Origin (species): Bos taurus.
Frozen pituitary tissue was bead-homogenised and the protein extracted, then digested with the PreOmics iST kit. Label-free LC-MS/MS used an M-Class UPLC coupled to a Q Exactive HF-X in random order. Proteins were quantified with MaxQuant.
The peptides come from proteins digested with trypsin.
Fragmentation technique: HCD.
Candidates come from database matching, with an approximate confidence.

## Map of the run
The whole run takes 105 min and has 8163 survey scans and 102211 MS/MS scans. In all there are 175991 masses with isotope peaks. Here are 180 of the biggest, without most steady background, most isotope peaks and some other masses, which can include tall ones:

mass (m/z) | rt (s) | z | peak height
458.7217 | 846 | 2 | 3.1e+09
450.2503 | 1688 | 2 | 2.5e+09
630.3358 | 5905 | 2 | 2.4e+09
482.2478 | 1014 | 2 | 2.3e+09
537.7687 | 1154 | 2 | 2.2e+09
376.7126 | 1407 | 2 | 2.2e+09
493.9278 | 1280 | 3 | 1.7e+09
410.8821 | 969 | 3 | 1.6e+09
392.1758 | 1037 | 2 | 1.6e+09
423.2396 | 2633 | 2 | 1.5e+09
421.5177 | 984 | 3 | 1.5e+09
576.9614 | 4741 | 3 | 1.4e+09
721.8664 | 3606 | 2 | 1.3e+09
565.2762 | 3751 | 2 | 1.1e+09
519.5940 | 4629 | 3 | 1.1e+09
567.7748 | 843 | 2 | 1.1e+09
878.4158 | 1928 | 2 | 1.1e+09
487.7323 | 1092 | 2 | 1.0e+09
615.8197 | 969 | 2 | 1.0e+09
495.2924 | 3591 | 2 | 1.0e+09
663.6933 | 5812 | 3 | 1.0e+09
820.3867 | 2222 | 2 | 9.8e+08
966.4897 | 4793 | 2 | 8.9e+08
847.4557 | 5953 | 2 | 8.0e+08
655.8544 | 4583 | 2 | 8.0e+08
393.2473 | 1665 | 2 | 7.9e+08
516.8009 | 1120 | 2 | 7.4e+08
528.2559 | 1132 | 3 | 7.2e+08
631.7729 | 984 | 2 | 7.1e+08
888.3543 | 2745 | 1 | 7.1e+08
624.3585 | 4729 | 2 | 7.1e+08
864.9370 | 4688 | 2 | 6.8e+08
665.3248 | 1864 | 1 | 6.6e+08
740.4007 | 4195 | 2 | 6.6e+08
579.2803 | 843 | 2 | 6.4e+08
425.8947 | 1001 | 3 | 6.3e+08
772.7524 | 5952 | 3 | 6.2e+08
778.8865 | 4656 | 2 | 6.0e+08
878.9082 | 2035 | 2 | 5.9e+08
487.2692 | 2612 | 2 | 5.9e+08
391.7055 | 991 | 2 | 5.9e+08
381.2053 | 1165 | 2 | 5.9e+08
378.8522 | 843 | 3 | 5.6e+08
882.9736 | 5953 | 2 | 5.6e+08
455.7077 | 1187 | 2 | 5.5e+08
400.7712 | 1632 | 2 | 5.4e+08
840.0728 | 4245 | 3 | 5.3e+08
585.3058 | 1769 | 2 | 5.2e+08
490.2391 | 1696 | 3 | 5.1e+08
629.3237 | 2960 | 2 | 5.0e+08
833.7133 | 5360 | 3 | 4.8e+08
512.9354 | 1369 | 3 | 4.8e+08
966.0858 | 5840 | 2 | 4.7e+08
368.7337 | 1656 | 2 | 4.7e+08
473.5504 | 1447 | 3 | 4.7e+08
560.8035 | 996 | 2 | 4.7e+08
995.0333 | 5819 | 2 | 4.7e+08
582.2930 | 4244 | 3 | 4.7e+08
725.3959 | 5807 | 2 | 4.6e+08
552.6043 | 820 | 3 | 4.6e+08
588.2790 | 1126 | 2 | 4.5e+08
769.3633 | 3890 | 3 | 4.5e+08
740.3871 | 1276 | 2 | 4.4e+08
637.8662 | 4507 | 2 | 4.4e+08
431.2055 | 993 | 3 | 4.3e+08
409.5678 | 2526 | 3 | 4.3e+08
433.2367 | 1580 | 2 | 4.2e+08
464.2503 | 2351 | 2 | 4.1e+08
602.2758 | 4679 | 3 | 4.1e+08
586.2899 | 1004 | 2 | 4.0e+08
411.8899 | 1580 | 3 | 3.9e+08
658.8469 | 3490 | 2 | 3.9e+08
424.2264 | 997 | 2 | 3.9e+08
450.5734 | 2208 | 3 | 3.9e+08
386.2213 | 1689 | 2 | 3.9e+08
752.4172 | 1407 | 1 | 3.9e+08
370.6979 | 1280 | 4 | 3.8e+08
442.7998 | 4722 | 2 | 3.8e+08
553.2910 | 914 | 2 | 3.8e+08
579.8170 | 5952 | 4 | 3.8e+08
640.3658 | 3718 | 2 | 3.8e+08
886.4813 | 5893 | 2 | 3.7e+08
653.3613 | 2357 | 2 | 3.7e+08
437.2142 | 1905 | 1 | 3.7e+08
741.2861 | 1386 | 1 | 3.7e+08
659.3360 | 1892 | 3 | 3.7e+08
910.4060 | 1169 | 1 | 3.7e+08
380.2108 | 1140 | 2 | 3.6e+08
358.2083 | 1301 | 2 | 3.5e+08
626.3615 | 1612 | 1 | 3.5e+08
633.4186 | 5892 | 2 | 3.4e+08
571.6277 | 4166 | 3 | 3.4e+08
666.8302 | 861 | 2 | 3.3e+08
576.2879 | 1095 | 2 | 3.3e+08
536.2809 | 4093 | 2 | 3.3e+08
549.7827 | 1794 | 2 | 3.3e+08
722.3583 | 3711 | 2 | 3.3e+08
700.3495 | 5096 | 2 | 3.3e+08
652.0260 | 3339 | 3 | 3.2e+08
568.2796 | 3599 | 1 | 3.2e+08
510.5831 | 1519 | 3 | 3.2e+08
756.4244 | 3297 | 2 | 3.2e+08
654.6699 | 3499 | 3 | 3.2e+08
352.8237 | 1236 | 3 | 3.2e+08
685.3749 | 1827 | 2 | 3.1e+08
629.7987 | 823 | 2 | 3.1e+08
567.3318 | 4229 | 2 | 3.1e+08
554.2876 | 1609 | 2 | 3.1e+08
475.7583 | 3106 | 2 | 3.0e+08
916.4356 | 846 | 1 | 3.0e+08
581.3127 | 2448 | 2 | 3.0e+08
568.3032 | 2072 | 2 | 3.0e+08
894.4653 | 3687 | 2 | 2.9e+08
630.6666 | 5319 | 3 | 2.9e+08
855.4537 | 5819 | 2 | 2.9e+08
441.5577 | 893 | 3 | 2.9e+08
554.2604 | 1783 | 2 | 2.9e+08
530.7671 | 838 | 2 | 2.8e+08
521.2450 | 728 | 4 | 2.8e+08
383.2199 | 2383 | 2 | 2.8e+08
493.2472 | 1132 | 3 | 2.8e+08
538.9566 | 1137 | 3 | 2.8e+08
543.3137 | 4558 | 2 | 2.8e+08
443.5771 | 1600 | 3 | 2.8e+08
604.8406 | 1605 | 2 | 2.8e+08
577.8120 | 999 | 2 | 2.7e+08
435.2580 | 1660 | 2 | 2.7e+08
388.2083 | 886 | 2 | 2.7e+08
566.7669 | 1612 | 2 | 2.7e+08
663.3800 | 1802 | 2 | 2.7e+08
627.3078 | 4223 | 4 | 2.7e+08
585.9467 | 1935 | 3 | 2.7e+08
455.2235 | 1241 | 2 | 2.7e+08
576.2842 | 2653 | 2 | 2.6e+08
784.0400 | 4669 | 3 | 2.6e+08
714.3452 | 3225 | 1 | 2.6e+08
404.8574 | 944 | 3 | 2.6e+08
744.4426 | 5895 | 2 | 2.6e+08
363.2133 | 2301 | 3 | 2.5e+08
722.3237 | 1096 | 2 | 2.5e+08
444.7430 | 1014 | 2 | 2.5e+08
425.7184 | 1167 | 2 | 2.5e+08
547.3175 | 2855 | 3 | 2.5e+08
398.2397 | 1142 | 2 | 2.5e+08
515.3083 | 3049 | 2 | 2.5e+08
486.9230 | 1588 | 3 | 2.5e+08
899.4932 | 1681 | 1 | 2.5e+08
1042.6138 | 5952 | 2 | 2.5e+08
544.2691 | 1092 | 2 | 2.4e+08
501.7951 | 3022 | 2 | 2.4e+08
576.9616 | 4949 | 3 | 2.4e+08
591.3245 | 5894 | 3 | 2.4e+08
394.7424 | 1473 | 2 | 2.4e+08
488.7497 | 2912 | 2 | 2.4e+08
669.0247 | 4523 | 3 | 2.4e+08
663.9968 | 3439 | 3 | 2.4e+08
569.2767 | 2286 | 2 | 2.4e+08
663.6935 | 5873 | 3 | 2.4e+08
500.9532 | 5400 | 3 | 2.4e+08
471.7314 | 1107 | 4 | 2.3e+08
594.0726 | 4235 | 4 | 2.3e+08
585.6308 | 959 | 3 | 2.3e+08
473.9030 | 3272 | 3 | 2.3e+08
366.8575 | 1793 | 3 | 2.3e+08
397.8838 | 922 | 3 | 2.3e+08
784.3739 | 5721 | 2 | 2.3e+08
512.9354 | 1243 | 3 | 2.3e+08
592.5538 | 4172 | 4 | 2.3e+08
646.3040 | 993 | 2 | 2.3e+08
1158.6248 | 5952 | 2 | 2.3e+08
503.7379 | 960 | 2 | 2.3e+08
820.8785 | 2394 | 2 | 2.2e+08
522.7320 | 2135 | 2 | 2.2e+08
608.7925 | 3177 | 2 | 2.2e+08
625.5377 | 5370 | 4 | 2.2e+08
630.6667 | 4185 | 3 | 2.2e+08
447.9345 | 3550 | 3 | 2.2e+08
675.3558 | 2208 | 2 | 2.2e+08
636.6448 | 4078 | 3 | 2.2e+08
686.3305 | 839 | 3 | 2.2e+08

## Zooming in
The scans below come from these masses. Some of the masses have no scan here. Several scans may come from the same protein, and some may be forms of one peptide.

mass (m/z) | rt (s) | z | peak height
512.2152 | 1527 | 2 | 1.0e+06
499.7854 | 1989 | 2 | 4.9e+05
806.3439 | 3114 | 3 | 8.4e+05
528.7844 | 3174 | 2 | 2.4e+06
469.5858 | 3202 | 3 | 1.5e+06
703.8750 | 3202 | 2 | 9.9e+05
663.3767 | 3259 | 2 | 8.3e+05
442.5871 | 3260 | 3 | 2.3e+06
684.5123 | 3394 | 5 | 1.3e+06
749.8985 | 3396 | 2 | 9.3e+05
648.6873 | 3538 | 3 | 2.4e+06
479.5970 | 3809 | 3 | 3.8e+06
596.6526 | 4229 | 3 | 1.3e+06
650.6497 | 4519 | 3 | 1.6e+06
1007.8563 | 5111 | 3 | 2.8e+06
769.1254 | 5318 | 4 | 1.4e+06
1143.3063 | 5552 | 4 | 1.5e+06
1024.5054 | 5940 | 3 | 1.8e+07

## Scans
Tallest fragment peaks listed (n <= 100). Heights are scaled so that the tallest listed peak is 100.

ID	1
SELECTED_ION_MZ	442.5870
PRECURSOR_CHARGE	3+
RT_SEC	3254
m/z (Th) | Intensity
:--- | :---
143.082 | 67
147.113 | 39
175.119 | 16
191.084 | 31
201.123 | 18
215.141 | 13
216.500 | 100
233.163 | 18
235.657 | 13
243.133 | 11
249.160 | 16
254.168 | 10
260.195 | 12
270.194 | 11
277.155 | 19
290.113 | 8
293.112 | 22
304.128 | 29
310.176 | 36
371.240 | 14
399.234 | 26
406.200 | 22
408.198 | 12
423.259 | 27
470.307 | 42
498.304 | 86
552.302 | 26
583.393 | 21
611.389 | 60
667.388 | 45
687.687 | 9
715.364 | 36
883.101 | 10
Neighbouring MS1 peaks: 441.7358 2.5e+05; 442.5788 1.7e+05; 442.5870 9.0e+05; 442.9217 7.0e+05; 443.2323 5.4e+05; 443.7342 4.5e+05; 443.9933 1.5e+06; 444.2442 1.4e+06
Possible sequences:
1. LREVLYELYK, near certain
From: V-type proton ATPase subunit C 1 (ATP6V1C1, P21282)
Ion assignments:
b4: 498.304
b5: 611.389
a4: 470.307
y1: 147.113
y5: 715.364
y2: 310.176
y3: 423.259
y4: 552.302
b3: 399.234
int LYE: 406.200
a5: 583.393
a3: 371.240
b2: 270.194

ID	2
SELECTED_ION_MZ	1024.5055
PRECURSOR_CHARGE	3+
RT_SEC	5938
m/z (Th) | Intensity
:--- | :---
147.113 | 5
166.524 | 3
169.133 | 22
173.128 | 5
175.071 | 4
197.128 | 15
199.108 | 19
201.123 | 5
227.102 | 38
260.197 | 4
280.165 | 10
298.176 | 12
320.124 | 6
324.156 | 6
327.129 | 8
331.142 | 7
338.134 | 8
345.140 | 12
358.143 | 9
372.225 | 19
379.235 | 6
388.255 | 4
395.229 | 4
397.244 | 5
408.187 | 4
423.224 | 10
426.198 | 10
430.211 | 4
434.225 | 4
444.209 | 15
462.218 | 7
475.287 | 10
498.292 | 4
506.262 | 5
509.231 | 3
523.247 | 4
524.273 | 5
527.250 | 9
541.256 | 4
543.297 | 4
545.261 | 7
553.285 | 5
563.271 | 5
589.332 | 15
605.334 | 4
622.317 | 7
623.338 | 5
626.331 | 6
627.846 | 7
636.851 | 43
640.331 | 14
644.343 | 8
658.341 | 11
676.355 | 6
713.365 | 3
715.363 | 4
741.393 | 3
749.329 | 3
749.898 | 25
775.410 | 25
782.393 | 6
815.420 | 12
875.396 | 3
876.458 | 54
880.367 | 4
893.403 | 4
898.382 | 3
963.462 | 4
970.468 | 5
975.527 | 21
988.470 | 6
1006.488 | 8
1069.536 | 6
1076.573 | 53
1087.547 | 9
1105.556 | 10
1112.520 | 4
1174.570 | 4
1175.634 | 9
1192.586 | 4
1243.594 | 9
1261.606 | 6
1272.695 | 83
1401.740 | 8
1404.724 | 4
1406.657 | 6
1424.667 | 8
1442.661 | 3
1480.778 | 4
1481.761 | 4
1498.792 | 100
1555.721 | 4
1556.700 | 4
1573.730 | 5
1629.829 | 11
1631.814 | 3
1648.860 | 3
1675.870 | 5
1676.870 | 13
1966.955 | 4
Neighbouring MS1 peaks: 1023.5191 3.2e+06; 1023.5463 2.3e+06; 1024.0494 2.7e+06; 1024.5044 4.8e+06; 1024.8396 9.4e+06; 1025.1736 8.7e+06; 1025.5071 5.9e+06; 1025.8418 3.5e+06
Possible sequences:
1. SSSTVTLGC[+57.0215]LVSSYMPEPVTVTWNSGALK, near certain
From: Ig-like domain-containing protein (A0A3Q1M3L6)
Ion assignments:
y14: 1498.792
y12: 1272.695
y8: 876.458
y10: 1076.573
y12²⁺: 636.851
int PE: 227.102
y14²⁺: 749.898
y7: 775.410
int PV-CO: 169.133
y9: 975.527
int PE-CO: 199.108
int PV: 197.128
b5-H2O: 444.209
y6: 589.332
b4-H2O: 345.140
int PVT: 298.176
y15²⁺: 815.420
b7-H2O: 658.341
y15: 1629.829
int PEPV: 423.224
y5: 475.287
int PVT-H2O: 280.165
b11: 1105.556
b11-H2O: 1087.547
y11: 1175.634
int MPE: 358.143
b14-H2O: 1424.667
int SSY: 338.134
y13: 1401.740
b10: 1006.488
b5: 462.218
b6-H2O: 545.261
int LGC[+57.0215]: 331.142
y12-H2O²⁺: 627.846
int SSY-H2O: 320.124
b10-H2O: 988.470
int PEP: 324.156
b13-H2O: 1261.606
b7: 676.355
y1: 147.113
int TV: 201.123
int PEPVTV: 623.338
int PEPVT: 524.273
b15: 1573.730
int PVTV: 397.244
b6: 563.271
int TV-CO: 173.128
y4: 388.255
int GC[+57.0215]LV: 430.211
y14-NH3: 1481.761
b15-H2O: 1555.721
y2: 260.197
y14-H2O: 1480.778
b2: 175.071
b9: 893.403
b12: 1192.586
y18: 1966.955
b8-H2O: 715.363
a5: 434.225
int PVTVT: 498.292
b12-H2O: 1174.570
b9-H2O: 875.396

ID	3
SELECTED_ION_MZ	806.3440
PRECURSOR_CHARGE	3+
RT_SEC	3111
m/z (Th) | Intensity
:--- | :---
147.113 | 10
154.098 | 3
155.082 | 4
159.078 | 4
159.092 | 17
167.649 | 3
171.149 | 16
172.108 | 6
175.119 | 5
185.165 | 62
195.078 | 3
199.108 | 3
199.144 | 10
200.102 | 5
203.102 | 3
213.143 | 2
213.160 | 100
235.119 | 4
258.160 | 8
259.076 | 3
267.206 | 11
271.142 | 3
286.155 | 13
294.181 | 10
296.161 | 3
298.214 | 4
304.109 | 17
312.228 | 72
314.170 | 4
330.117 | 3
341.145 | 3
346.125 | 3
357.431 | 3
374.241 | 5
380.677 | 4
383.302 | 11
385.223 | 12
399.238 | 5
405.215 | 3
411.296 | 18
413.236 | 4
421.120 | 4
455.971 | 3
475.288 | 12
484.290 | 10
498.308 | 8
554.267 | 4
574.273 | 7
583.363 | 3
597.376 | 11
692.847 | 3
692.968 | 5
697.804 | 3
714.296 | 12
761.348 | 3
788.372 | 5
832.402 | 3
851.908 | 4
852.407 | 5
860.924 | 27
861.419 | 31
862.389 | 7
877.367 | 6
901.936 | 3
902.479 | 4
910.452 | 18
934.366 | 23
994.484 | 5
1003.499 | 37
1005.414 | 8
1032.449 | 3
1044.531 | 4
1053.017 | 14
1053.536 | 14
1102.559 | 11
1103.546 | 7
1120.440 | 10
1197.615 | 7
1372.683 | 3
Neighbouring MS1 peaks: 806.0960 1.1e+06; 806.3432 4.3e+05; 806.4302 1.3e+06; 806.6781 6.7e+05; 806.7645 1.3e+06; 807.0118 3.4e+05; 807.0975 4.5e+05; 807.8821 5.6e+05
Possible sequences:
1. QAASPHWTTSTEDAGYC[+57.0215]MEFK, near certain
From: Somatomedin-B and thrombospondin type-1 domain-containing protein (SBSPON, Q32L50)
Ion assignments:
y7: 934.366
Imm-W: 159.092
y5: 714.296
y9: 1120.440
y1: 147.113
y2: 294.181
y8: 1005.414
b6-H2O: 574.273
b8-NH3: 862.389
y6: 877.367
a2: 172.108
b2: 200.102
y4: 554.267
b7-H2O²⁺: 380.677
b13-H2O²⁺: 697.804
b3: 271.142
y3-H2O: 405.215
b7-NH3: 761.348
b4-NH3: 341.145

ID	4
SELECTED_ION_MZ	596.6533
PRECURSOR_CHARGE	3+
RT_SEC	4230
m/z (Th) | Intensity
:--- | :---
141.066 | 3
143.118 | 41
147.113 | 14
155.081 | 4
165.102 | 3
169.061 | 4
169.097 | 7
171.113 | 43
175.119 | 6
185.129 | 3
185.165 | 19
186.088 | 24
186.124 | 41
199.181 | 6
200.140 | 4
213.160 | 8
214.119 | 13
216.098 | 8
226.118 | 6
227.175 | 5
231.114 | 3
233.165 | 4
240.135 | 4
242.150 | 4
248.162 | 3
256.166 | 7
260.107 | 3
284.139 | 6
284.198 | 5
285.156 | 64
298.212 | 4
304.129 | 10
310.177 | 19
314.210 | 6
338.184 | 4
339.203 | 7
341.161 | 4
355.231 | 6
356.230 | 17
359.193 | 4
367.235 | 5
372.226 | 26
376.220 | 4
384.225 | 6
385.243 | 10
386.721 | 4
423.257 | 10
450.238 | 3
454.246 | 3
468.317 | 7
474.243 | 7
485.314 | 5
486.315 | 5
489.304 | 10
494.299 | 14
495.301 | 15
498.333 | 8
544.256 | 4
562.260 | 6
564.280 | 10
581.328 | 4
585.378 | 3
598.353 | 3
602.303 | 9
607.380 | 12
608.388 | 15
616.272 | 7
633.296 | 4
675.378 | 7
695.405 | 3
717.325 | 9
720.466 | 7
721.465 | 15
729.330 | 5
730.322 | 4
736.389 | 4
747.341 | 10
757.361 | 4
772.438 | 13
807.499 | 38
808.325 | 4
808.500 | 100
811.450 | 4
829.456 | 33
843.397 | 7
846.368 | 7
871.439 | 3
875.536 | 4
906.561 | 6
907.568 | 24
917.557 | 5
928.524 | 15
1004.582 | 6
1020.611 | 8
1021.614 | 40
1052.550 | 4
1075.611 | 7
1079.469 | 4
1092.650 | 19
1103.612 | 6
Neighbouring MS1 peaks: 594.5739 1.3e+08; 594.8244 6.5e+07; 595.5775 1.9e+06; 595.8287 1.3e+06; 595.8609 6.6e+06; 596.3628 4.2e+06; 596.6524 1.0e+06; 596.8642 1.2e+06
Possible sequences:
1. QFASQANIVGPWIQTK, very likely
From: Alpha-actinin-4 (ACTN4, A5D7D1)
Ion assignments:
y7: 829.456
y8: 928.524
y1: 147.113
y6: 772.438
b7: 747.341
y4: 489.304
y5: 675.378
b8-NH3: 843.397
b6-NH3: 616.272
b5: 562.260
b7-H2O: 729.330
y6²⁺: 386.721
b6: 633.296
y7-H2O: 811.450
b7-NH3: 730.322
y3-NH3: 359.193
y3: 376.220
b5-H2O: 544.256
y2: 248.162
Probable co-eluting peptide: VANVSLLALYK, 2+, precursor 595.86. Ions: b2 171.113, b3 285.156, y2 310.177, b4 384.225, y3 423.257, y4 494.299, y5 607.380, y6 720.466, y7 807.499, y8 906.561, y9 1020.611

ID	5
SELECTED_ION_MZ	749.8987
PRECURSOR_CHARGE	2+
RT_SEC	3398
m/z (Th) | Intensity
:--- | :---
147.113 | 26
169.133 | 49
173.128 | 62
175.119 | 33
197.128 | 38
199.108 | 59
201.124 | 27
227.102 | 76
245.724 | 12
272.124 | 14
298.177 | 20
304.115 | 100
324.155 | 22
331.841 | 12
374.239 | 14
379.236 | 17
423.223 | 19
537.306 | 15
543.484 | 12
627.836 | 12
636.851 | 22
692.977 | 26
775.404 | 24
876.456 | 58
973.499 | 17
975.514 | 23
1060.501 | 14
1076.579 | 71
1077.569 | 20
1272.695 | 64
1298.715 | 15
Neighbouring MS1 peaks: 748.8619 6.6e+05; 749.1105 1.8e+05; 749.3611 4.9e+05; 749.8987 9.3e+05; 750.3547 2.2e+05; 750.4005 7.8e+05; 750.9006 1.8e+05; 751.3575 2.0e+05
Compared with scan 2, the neutral mass is about 1572.71 Da lighter. Recurring here: scan 2's y1, y7, y8, y10, y12 and y12²⁺.
Possible sequences:
1. PEPVTVTWNSGALK, near certain
From: Ig-like domain-containing protein (A0A3Q1M3L6)
Ion assignments:
b2: 227.102
y10: 1076.579
y12: 1272.695
int VT-CO: 173.128
a2: 199.108
y8: 876.456
int PV-CO: 169.133
int PV: 197.128
int VT: 201.124
y1: 147.113
y7: 775.404
b3: 324.155
y12²⁺: 636.851
int PVT: 298.177
b4: 423.223

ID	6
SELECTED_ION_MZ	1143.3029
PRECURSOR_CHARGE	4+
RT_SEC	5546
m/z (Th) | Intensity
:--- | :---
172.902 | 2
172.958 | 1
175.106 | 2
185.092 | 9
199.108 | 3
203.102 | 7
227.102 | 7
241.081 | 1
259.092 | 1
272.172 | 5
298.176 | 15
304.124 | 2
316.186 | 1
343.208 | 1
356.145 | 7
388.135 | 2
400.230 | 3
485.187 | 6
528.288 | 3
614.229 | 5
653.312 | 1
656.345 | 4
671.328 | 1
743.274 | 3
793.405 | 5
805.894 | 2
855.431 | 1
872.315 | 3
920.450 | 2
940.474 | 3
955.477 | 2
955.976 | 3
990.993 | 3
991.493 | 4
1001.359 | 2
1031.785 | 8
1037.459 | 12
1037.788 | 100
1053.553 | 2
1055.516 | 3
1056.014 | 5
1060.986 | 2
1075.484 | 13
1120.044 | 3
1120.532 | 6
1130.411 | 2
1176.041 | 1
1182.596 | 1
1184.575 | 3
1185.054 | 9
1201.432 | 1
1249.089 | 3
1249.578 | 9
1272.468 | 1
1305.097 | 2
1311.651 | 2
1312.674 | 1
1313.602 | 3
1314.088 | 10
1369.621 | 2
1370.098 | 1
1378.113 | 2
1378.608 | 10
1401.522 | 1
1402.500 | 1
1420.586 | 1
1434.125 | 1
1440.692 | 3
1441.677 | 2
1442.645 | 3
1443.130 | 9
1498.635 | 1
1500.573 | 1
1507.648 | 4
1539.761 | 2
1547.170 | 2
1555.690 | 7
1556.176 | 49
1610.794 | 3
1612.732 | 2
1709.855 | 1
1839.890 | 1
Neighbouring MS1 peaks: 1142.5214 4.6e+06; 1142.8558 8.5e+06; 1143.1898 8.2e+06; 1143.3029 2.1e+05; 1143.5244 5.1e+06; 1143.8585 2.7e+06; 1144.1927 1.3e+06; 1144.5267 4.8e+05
Possible sequences:
1. SAVIPDYM[+15.9949]RDLYRLQSGEEEEEEQIQGIGLEYPERPASR with an M+1 precursor, toss-up
2. SAVIP[+15.9949]DYMRDLYRLQSGEEEEEEQIQGIGLEYPERPASR with an M+1 precursor, long shot
Localization is not certain.
From: Bone morphogenetic protein 4 (BMP4, Q2KJH1)
Ion assignments (first sequence):
b22²⁺: 1314.088
b23²⁺: 1378.608
b21²⁺: 1249.578
b20²⁺: 1185.054
b19²⁺: 1120.532
b18²⁺: 1056.014
b17²⁺: 991.493
b12: 1440.692
b24²⁺: 1442.645
b22-H2O²⁺: 1305.097
b23-H2O²⁺: 1369.621
b24-NH3²⁺: 1434.125
b14: 1709.855
b14²⁺: 855.431
b20-H2O²⁺: 1176.041
b23-NH3²⁺: 1370.098

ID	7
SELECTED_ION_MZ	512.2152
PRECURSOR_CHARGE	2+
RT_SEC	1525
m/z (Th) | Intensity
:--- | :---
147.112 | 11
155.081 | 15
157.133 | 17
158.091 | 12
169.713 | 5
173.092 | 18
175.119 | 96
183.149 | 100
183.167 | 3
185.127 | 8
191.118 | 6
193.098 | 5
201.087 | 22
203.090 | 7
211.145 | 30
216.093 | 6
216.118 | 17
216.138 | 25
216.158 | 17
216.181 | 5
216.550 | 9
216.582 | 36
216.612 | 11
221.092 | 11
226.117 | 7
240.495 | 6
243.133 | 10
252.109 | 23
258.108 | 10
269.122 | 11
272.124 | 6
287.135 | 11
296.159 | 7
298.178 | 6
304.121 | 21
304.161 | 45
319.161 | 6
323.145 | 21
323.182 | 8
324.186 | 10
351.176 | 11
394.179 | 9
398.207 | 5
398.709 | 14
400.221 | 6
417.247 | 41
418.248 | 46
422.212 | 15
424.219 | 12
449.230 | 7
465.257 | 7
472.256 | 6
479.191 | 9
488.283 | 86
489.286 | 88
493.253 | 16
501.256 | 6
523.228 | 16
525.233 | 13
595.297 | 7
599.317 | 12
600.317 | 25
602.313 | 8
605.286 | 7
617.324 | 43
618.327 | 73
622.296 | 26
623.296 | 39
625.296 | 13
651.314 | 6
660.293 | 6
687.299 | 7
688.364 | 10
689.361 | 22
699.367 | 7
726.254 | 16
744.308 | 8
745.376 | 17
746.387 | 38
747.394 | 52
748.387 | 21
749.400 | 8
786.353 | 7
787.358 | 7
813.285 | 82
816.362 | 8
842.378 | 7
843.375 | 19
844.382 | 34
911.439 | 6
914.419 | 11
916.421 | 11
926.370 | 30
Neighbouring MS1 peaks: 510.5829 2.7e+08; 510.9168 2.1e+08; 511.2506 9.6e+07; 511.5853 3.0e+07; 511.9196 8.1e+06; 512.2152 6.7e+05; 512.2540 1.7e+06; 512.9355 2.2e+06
Possible sequences:
1. PLSSC[+57.0215]C[+57.0215]GDK, likely
From: Ig-like domain-containing protein (A0A3Q1M3L6), if the peptide is right
Ion assignments:
a2: 183.149
y7: 813.285
b2: 211.145
y8: 926.370
y6: 726.254
y1: 147.112
y4: 479.191
y3: 319.161
b3: 298.178

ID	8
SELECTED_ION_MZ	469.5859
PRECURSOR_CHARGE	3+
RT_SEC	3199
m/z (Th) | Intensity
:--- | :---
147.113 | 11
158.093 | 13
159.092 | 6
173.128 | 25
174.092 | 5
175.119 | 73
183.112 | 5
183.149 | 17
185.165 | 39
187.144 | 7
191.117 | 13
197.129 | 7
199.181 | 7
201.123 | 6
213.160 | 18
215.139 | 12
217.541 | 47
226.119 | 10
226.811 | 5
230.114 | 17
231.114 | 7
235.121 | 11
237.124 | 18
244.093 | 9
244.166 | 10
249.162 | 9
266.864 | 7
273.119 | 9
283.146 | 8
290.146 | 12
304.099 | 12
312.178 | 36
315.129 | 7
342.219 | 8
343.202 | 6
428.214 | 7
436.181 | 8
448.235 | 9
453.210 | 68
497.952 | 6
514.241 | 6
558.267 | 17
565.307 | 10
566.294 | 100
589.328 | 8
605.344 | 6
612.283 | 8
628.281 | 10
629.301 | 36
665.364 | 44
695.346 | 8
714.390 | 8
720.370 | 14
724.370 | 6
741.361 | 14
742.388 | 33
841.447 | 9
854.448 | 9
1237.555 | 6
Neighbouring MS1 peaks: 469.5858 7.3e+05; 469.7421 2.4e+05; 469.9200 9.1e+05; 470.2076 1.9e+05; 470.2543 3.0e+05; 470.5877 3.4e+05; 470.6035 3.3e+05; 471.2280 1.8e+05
Possible sequences:
1. KWNEALVLYDR, near certain
From: Signal recognition particle subunit SRP68 (SRP68, A0A3Q1LNK7)
Ion assignments:
y4: 566.294
y1: 175.119
y3: 453.210
y5: 665.364
int LV-CO: 185.165
b5: 629.301
b6: 742.388
int LV: 213.160
b4: 558.267
b2²⁺: 158.093
y2: 290.146
int NE: 244.093
y2-NH3: 273.119
b5-NH3: 612.283
a6: 714.390
y3-NH3: 436.181
int NEAL: 428.214
int NEA: 315.129
Imm-W: 159.092
b6-H2O: 724.370

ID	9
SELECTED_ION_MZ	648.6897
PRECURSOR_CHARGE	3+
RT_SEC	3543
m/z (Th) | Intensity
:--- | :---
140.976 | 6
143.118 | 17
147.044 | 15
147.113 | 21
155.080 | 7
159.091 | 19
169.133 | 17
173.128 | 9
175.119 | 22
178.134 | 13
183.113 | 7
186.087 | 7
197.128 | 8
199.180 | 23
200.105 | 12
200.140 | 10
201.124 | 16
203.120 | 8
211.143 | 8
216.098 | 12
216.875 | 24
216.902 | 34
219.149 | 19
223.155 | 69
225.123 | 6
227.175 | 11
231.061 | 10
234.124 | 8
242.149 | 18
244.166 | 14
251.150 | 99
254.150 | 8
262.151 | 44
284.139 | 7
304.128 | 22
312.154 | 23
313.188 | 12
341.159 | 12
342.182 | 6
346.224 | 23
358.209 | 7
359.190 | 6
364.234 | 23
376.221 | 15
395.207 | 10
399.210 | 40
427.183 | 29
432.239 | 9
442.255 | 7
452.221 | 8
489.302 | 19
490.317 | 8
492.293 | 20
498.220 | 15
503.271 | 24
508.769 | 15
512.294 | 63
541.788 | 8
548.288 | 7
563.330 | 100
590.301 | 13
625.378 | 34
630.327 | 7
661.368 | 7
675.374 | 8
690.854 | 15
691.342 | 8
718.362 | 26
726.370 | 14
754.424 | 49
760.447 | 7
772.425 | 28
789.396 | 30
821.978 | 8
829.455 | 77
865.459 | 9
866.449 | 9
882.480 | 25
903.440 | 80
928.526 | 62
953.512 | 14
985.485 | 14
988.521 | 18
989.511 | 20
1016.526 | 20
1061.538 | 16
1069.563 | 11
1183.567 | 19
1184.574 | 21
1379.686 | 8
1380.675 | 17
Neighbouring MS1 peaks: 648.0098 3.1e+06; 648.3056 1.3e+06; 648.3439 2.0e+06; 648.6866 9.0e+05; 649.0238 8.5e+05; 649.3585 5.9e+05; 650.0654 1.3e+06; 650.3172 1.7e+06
Relative to scan 4, this peptide measures about 156.11 Da heavier. Shared peaks include that scan's y1, y3, y4, y5, y6, y7 and y8. Moved by the same mass: that scan's b5 to 718.362 (b6 here), b6 to 789.396 (b7 here), b7 to 903.440 (b8 here).
Possible sequences:
1. RQFASQANIVGPWIQTK, near certain
From: Alpha-actinin-4 (ACTN4, A5D7D1)
Ion assignments:
b8: 903.440
y7: 829.455
y9-H2O²⁺: 512.294
y8: 928.526
y6-H2O: 754.424
b7: 789.396
y6: 772.425
b6: 718.362
b4: 503.271
y1: 147.113
b9: 1016.526
Imm-W: 159.091
y4: 489.302
y3: 376.221
b9²⁺: 508.769
b5: 590.301
int GPW: 341.159
b7²⁺: 395.207
b3: 432.239
int VGP: 254.150
b8²⁺: 452.221
y5: 675.374
y3-H2O: 358.209
y3-NH3: 359.190
Probable co-eluting peptide: HLLQAPVDDAQEILHSR, 3+, precursor 648.01. Ions: y1 175.119, b2 251.150, y2 262.151, b3 364.234, y3 399.210, b4 492.293, b5 563.330, y5 625.378, y7 882.480, y8 953.512, y10 1183.567, y12 1379.686

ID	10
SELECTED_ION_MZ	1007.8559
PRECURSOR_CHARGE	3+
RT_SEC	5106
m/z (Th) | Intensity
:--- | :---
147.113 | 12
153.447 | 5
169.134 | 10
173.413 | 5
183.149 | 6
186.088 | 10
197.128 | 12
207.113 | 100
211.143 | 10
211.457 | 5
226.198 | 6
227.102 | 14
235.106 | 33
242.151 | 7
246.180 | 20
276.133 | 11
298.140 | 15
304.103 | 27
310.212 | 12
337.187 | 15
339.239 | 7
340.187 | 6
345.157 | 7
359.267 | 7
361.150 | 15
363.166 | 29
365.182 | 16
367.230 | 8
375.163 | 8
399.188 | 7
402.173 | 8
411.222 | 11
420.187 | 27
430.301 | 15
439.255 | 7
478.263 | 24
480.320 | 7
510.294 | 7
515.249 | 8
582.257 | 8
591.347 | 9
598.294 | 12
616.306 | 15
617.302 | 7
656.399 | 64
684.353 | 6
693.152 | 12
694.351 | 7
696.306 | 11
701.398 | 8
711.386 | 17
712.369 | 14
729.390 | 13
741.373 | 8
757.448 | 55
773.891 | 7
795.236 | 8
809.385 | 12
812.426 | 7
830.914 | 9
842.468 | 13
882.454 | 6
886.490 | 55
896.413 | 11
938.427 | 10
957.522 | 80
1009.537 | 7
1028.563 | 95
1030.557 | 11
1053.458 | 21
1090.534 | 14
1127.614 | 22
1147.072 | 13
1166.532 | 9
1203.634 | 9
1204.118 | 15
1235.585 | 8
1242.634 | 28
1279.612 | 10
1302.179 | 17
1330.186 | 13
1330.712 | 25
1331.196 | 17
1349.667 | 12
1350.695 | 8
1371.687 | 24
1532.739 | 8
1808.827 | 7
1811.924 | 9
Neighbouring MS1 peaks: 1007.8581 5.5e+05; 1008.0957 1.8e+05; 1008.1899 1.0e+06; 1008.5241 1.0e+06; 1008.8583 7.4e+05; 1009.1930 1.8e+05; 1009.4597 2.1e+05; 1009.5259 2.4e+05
Possible sequences:
1. SFQGPVLIGSSHGGVNIEDVAAETPEAIVK, near certain
From: Succinate--CoA ligase [ADP-forming] subunit beta, mitochondrial (SUCLA2, Q148D5)
Ion assignments:
a2: 207.113
y10: 1028.563
y9: 957.522
y6: 656.399
y8: 886.490
y7: 757.448
b2: 235.106
b3: 363.166
y12: 1242.634
b4: 420.187
y13: 1371.687
y11: 1127.614
y2: 246.180
b7-H2O: 711.386
int PEA: 298.140
b6: 616.306
y4: 430.301
y22²⁺: 1090.534
b15²⁺: 712.369
int PE: 227.102
b8: 842.468
y27²⁺: 1330.186
b7: 729.390
y23²⁺: 1147.072
int PVL: 310.212
int PV: 197.128
y1: 147.113
b6-H2O: 598.294
int FQ: 276.133
int PEAI: 411.222
int QG: 186.088
int PV-CO: 169.134
y24²⁺: 1203.634
y18: 1811.924
int GPVL: 367.230
b4-H2O: 402.173
a7: 701.398
int PVLIG: 480.320
int VAA: 242.151
y3: 359.267
b3-H2O: 345.157
int PEAIV: 510.294
int AETP: 399.188

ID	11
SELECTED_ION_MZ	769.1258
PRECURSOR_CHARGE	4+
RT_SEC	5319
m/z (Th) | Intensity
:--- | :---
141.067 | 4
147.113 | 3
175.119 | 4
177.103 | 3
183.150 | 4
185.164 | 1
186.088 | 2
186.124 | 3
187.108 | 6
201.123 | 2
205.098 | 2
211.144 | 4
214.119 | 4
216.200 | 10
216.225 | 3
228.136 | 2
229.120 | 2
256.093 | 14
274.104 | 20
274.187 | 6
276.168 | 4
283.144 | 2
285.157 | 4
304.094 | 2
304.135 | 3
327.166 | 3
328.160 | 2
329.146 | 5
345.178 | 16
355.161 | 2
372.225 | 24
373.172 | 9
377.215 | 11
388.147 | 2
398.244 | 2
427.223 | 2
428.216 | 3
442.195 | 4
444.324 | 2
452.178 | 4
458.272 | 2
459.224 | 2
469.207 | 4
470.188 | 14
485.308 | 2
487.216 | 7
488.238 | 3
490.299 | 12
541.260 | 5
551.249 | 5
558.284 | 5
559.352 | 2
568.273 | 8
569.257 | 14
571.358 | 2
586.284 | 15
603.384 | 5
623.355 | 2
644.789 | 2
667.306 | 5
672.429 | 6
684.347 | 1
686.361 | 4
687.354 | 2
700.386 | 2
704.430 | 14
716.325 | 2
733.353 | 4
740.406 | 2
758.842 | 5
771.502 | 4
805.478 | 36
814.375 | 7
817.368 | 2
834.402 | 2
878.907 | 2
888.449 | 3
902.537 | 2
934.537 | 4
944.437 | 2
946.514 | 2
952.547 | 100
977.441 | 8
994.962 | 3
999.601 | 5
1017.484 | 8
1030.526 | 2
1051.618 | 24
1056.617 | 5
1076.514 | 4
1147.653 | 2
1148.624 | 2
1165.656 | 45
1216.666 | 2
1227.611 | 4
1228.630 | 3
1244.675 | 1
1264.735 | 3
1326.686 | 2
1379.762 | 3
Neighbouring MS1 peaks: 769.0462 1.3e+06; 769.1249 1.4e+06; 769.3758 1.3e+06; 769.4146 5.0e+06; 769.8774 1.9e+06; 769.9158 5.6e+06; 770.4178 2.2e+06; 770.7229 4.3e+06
Possible sequences:
1. TGDKPHMQTYEIDLNNC[+57.0215]GPMVLDALIK, very likely
From: Succinate dehydrogenase [ubiquinone] iron-sulfur subunit, mitochondrial (SDHB, Q3T189)
Ion assignments:
b3: 274.104
b3-H2O: 256.093
y6: 672.429
y10: 1056.617
y9: 999.601
b13²⁺: 758.842
y7: 771.502
b2-H2O: 141.067
y1: 147.113
y11: 1216.666
b11²⁺: 644.789
y5: 559.352
y8: 902.537
y18-H2O²⁺: 1030.526
y4: 444.324

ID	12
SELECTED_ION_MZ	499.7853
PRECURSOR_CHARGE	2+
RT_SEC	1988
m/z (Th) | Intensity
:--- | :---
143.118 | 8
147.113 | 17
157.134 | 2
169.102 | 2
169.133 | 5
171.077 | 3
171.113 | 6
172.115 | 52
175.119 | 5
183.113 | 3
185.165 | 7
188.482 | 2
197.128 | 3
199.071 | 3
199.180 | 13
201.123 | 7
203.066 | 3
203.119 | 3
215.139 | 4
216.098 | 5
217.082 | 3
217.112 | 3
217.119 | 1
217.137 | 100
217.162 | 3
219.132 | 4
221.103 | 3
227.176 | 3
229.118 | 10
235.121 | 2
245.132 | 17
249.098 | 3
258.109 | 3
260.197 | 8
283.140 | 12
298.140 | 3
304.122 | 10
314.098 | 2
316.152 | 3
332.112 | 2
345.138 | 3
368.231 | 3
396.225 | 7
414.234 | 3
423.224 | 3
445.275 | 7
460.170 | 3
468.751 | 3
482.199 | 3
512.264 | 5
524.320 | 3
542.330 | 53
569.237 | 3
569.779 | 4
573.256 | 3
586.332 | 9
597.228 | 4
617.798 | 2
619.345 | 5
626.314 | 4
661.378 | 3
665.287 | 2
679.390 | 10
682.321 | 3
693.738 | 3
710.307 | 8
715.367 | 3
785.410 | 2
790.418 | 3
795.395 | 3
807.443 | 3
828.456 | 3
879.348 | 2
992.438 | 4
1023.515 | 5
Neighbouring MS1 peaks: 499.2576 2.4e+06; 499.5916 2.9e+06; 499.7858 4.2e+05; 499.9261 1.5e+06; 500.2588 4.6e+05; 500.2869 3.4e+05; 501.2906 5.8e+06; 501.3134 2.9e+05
Possible sequences:
1. AVLEGSGLPR, very likely
From: Tudor domain-containing protein 3 (TDRD3, Q2HJG4)
Ion assignments:
y6: 586.332
a2: 143.118
b2: 171.113
y1: 175.119
y3-NH3: 368.231
y8: 828.456
y7: 715.367
Probable co-eluting peptide: MLLDSEQHPGQLK, 3+, precursor 499.26. Ions: y1 147.113, b2 245.132, y2 260.197, y4 445.275, y5 542.330, y6 679.390, y7 807.443, y9 1023.515

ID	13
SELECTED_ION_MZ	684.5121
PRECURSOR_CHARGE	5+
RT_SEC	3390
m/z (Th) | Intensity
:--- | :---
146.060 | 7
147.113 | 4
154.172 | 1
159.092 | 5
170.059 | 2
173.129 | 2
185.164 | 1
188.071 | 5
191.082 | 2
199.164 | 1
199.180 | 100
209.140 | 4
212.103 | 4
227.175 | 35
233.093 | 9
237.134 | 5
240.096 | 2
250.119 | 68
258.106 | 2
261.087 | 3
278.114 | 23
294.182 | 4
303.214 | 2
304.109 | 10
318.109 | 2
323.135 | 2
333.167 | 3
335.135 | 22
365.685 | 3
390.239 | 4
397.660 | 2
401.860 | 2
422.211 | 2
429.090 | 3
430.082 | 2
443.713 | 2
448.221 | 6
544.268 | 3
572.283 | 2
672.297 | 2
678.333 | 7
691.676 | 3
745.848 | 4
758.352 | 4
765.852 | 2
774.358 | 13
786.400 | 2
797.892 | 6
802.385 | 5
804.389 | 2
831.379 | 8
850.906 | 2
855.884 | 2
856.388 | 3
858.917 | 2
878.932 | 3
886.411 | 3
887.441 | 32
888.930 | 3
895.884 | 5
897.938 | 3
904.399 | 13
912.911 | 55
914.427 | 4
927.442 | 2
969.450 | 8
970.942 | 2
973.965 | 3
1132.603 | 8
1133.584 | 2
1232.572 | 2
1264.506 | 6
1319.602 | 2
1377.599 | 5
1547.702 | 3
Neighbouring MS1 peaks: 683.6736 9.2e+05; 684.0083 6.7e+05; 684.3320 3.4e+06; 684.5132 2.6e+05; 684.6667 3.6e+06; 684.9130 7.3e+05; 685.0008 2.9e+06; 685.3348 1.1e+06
Possible sequences:
1. VDRNSWQEGDTYTC[+57.0215]VVMHEALHNHYTQK, toss-up
From: Ig-like domain-containing protein (A0A3Q1M3L6), if the peptide is right
Ion assignments:
b21³⁺: 831.379
Imm-W: 159.092
y1: 147.113
b6: 758.352
y12-H2O²⁺: 745.848
b7: 886.411
y13²⁺: 804.389
y7: 927.442
b7²⁺: 443.713
b5: 572.283

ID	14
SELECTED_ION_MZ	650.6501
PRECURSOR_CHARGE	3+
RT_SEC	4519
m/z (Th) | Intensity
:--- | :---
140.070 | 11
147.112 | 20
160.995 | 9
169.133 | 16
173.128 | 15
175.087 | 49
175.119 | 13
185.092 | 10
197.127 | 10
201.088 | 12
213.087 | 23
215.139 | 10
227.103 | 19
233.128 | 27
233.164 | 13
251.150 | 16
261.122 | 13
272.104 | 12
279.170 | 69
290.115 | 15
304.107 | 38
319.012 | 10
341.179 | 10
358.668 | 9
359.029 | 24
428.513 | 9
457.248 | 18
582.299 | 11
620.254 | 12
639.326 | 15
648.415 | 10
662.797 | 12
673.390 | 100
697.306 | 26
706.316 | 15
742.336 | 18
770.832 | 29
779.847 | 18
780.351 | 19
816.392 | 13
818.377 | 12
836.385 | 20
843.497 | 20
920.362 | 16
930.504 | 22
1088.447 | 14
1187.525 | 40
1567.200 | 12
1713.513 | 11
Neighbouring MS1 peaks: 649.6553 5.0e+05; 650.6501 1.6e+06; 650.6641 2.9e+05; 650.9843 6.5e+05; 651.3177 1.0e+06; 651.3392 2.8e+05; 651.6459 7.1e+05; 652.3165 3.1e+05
Possible sequences:
1. RVEQC[+57.0215]SC[+57.0215]PAVHSFIFI, near certain
From: Somatomedin-B and thrombospondin type-1 domain-containing protein (SBSPON, Q32L50)
Ion assignments:
y2: 279.170
b10: 1187.525
b13-H2O²⁺: 770.832
b12-H2O²⁺: 697.306
b14²⁺: 836.385
b13²⁺ 13C: 780.351
b13²⁺: 779.847
b6-H2O: 742.336
b7: 920.362
b12²⁺: 706.316
y11²⁺: 639.326
b9: 1088.447
b11²⁺: 662.797

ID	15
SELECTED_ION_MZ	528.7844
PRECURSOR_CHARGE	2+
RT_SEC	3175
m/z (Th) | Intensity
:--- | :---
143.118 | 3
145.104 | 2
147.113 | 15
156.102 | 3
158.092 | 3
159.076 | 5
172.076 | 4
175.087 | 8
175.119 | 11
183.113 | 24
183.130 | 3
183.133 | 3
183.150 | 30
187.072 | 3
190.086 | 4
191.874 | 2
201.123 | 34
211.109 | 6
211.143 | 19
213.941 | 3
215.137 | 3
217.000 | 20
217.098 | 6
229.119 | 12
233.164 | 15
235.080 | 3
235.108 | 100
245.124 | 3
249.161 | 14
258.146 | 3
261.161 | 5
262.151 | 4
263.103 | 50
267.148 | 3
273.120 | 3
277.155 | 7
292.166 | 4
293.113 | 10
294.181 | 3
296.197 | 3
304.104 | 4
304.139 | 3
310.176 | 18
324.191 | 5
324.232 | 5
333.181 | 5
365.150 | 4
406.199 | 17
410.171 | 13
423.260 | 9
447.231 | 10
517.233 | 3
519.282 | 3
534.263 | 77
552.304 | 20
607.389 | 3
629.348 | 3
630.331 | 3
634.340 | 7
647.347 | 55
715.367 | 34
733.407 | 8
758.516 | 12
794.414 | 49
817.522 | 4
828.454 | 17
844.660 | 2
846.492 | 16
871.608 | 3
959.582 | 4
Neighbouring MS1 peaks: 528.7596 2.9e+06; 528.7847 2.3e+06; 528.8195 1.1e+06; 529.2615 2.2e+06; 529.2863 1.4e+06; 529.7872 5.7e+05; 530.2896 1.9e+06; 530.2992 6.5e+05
Relative to scan 1, the neutral mass is about 269.18 Da lighter. The peaks in common include that scan's y1, y2, y3, y4 and y5. Shifted by that mass: scan 1's b4 to 229.119 (b2 here).
Possible sequences:
1. EVLYELYK, near certain
From: V-type proton ATPase subunit C 1 (ATP6V1C1, P21282)
Ion assignments:
y5: 715.367
a2: 201.123
y4: 552.304
y2: 310.176
y6: 828.454
y1: 147.113
b2: 229.119
y3: 423.260
b2-H2O: 211.109
b3-H2O: 324.191
y2-H2O: 292.166

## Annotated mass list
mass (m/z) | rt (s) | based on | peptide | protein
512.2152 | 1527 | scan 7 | PLSSC[+57.0215]C[+57.0215]GDK (uncertain) | Ig-like domain-containing protein (A0A3Q1M3L6), if the peptide is right
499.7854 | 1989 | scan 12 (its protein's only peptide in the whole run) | AVLEGSGLPR | TDRD3 (rests on one peptide)
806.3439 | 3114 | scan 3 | QAASPHWTTSTEDAGYC[+57.0215]MEFK | SBSPON
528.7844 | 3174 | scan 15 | EVLYELYK | ATP6V1C1
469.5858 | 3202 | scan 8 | KWNEALVLYDR | SRP68
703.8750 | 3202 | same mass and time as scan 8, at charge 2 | KWNEALVLYDR | SRP68
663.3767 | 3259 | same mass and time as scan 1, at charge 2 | LREVLYELYK | ATP6V1C1
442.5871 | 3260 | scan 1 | LREVLYELYK | ATP6V1C1
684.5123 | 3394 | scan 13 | VDRNSWQEGDTYTC[+57.0215]VVMHEALHNHYTQK (uncertain) | Ig-like domain-containing protein (A0A3Q1M3L6), if the peptide is right
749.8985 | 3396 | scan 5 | PEPVTVTWNSGALK | Ig-like domain-containing protein (A0A3Q1M3L6)
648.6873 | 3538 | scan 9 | RQFASQANIVGPWIQTK | ACTN4
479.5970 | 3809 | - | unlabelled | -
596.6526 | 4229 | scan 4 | QFASQANIVGPWIQTK | ACTN4
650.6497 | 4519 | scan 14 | RVEQC[+57.0215]SC[+57.0215]PAVHSFIFI | SBSPON
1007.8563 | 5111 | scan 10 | SFQGPVLIGSSHGGVNIEDVAAETPEAIVK | SUCLA2
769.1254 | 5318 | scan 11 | TGDKPHMQTYEIDLNNC[+57.0215]GPMVLDALIK | SDHB
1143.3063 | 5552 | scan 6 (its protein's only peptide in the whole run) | SAVIPDYM[+15.9949]RDLYRLQSGEEEEEEQIQGIGLEYPERPASR with an M+1 precursor (site uncertain) | BMP4 (rests on one peptide)
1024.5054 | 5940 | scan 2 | SSSTVTLGC[+57.0215]LVSSYMPEPVTVTWNSGALK | Ig-like domain-containing protein (A0A3Q1M3L6)

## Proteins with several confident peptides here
- Scans 1 and 15: 2 peptides of V-type proton ATPase subunit C 1 (ATP6V1C1, P21282). These scans cover residues 331-340 of its 382 residues.
- Scans 2 and 5: 2 peptides of Ig-like domain-containing protein (A0A3Q1M3L6). These scans cover residues 45-73 of its 425 residues. Scans 7 and 13 may belong here too.
- Scans 3 and 14: 2 peptides of Somatomedin-B and thrombospondin type-1 domain-containing protein (SBSPON, Q32L50). These scans cover residues 153-173 and 249-264 of its 264 residues.
- Scans 4 and 9: 2 peptides of Alpha-actinin-4 (ACTN4, A5D7D1). These scans cover residues 652-668 of its 911 residues.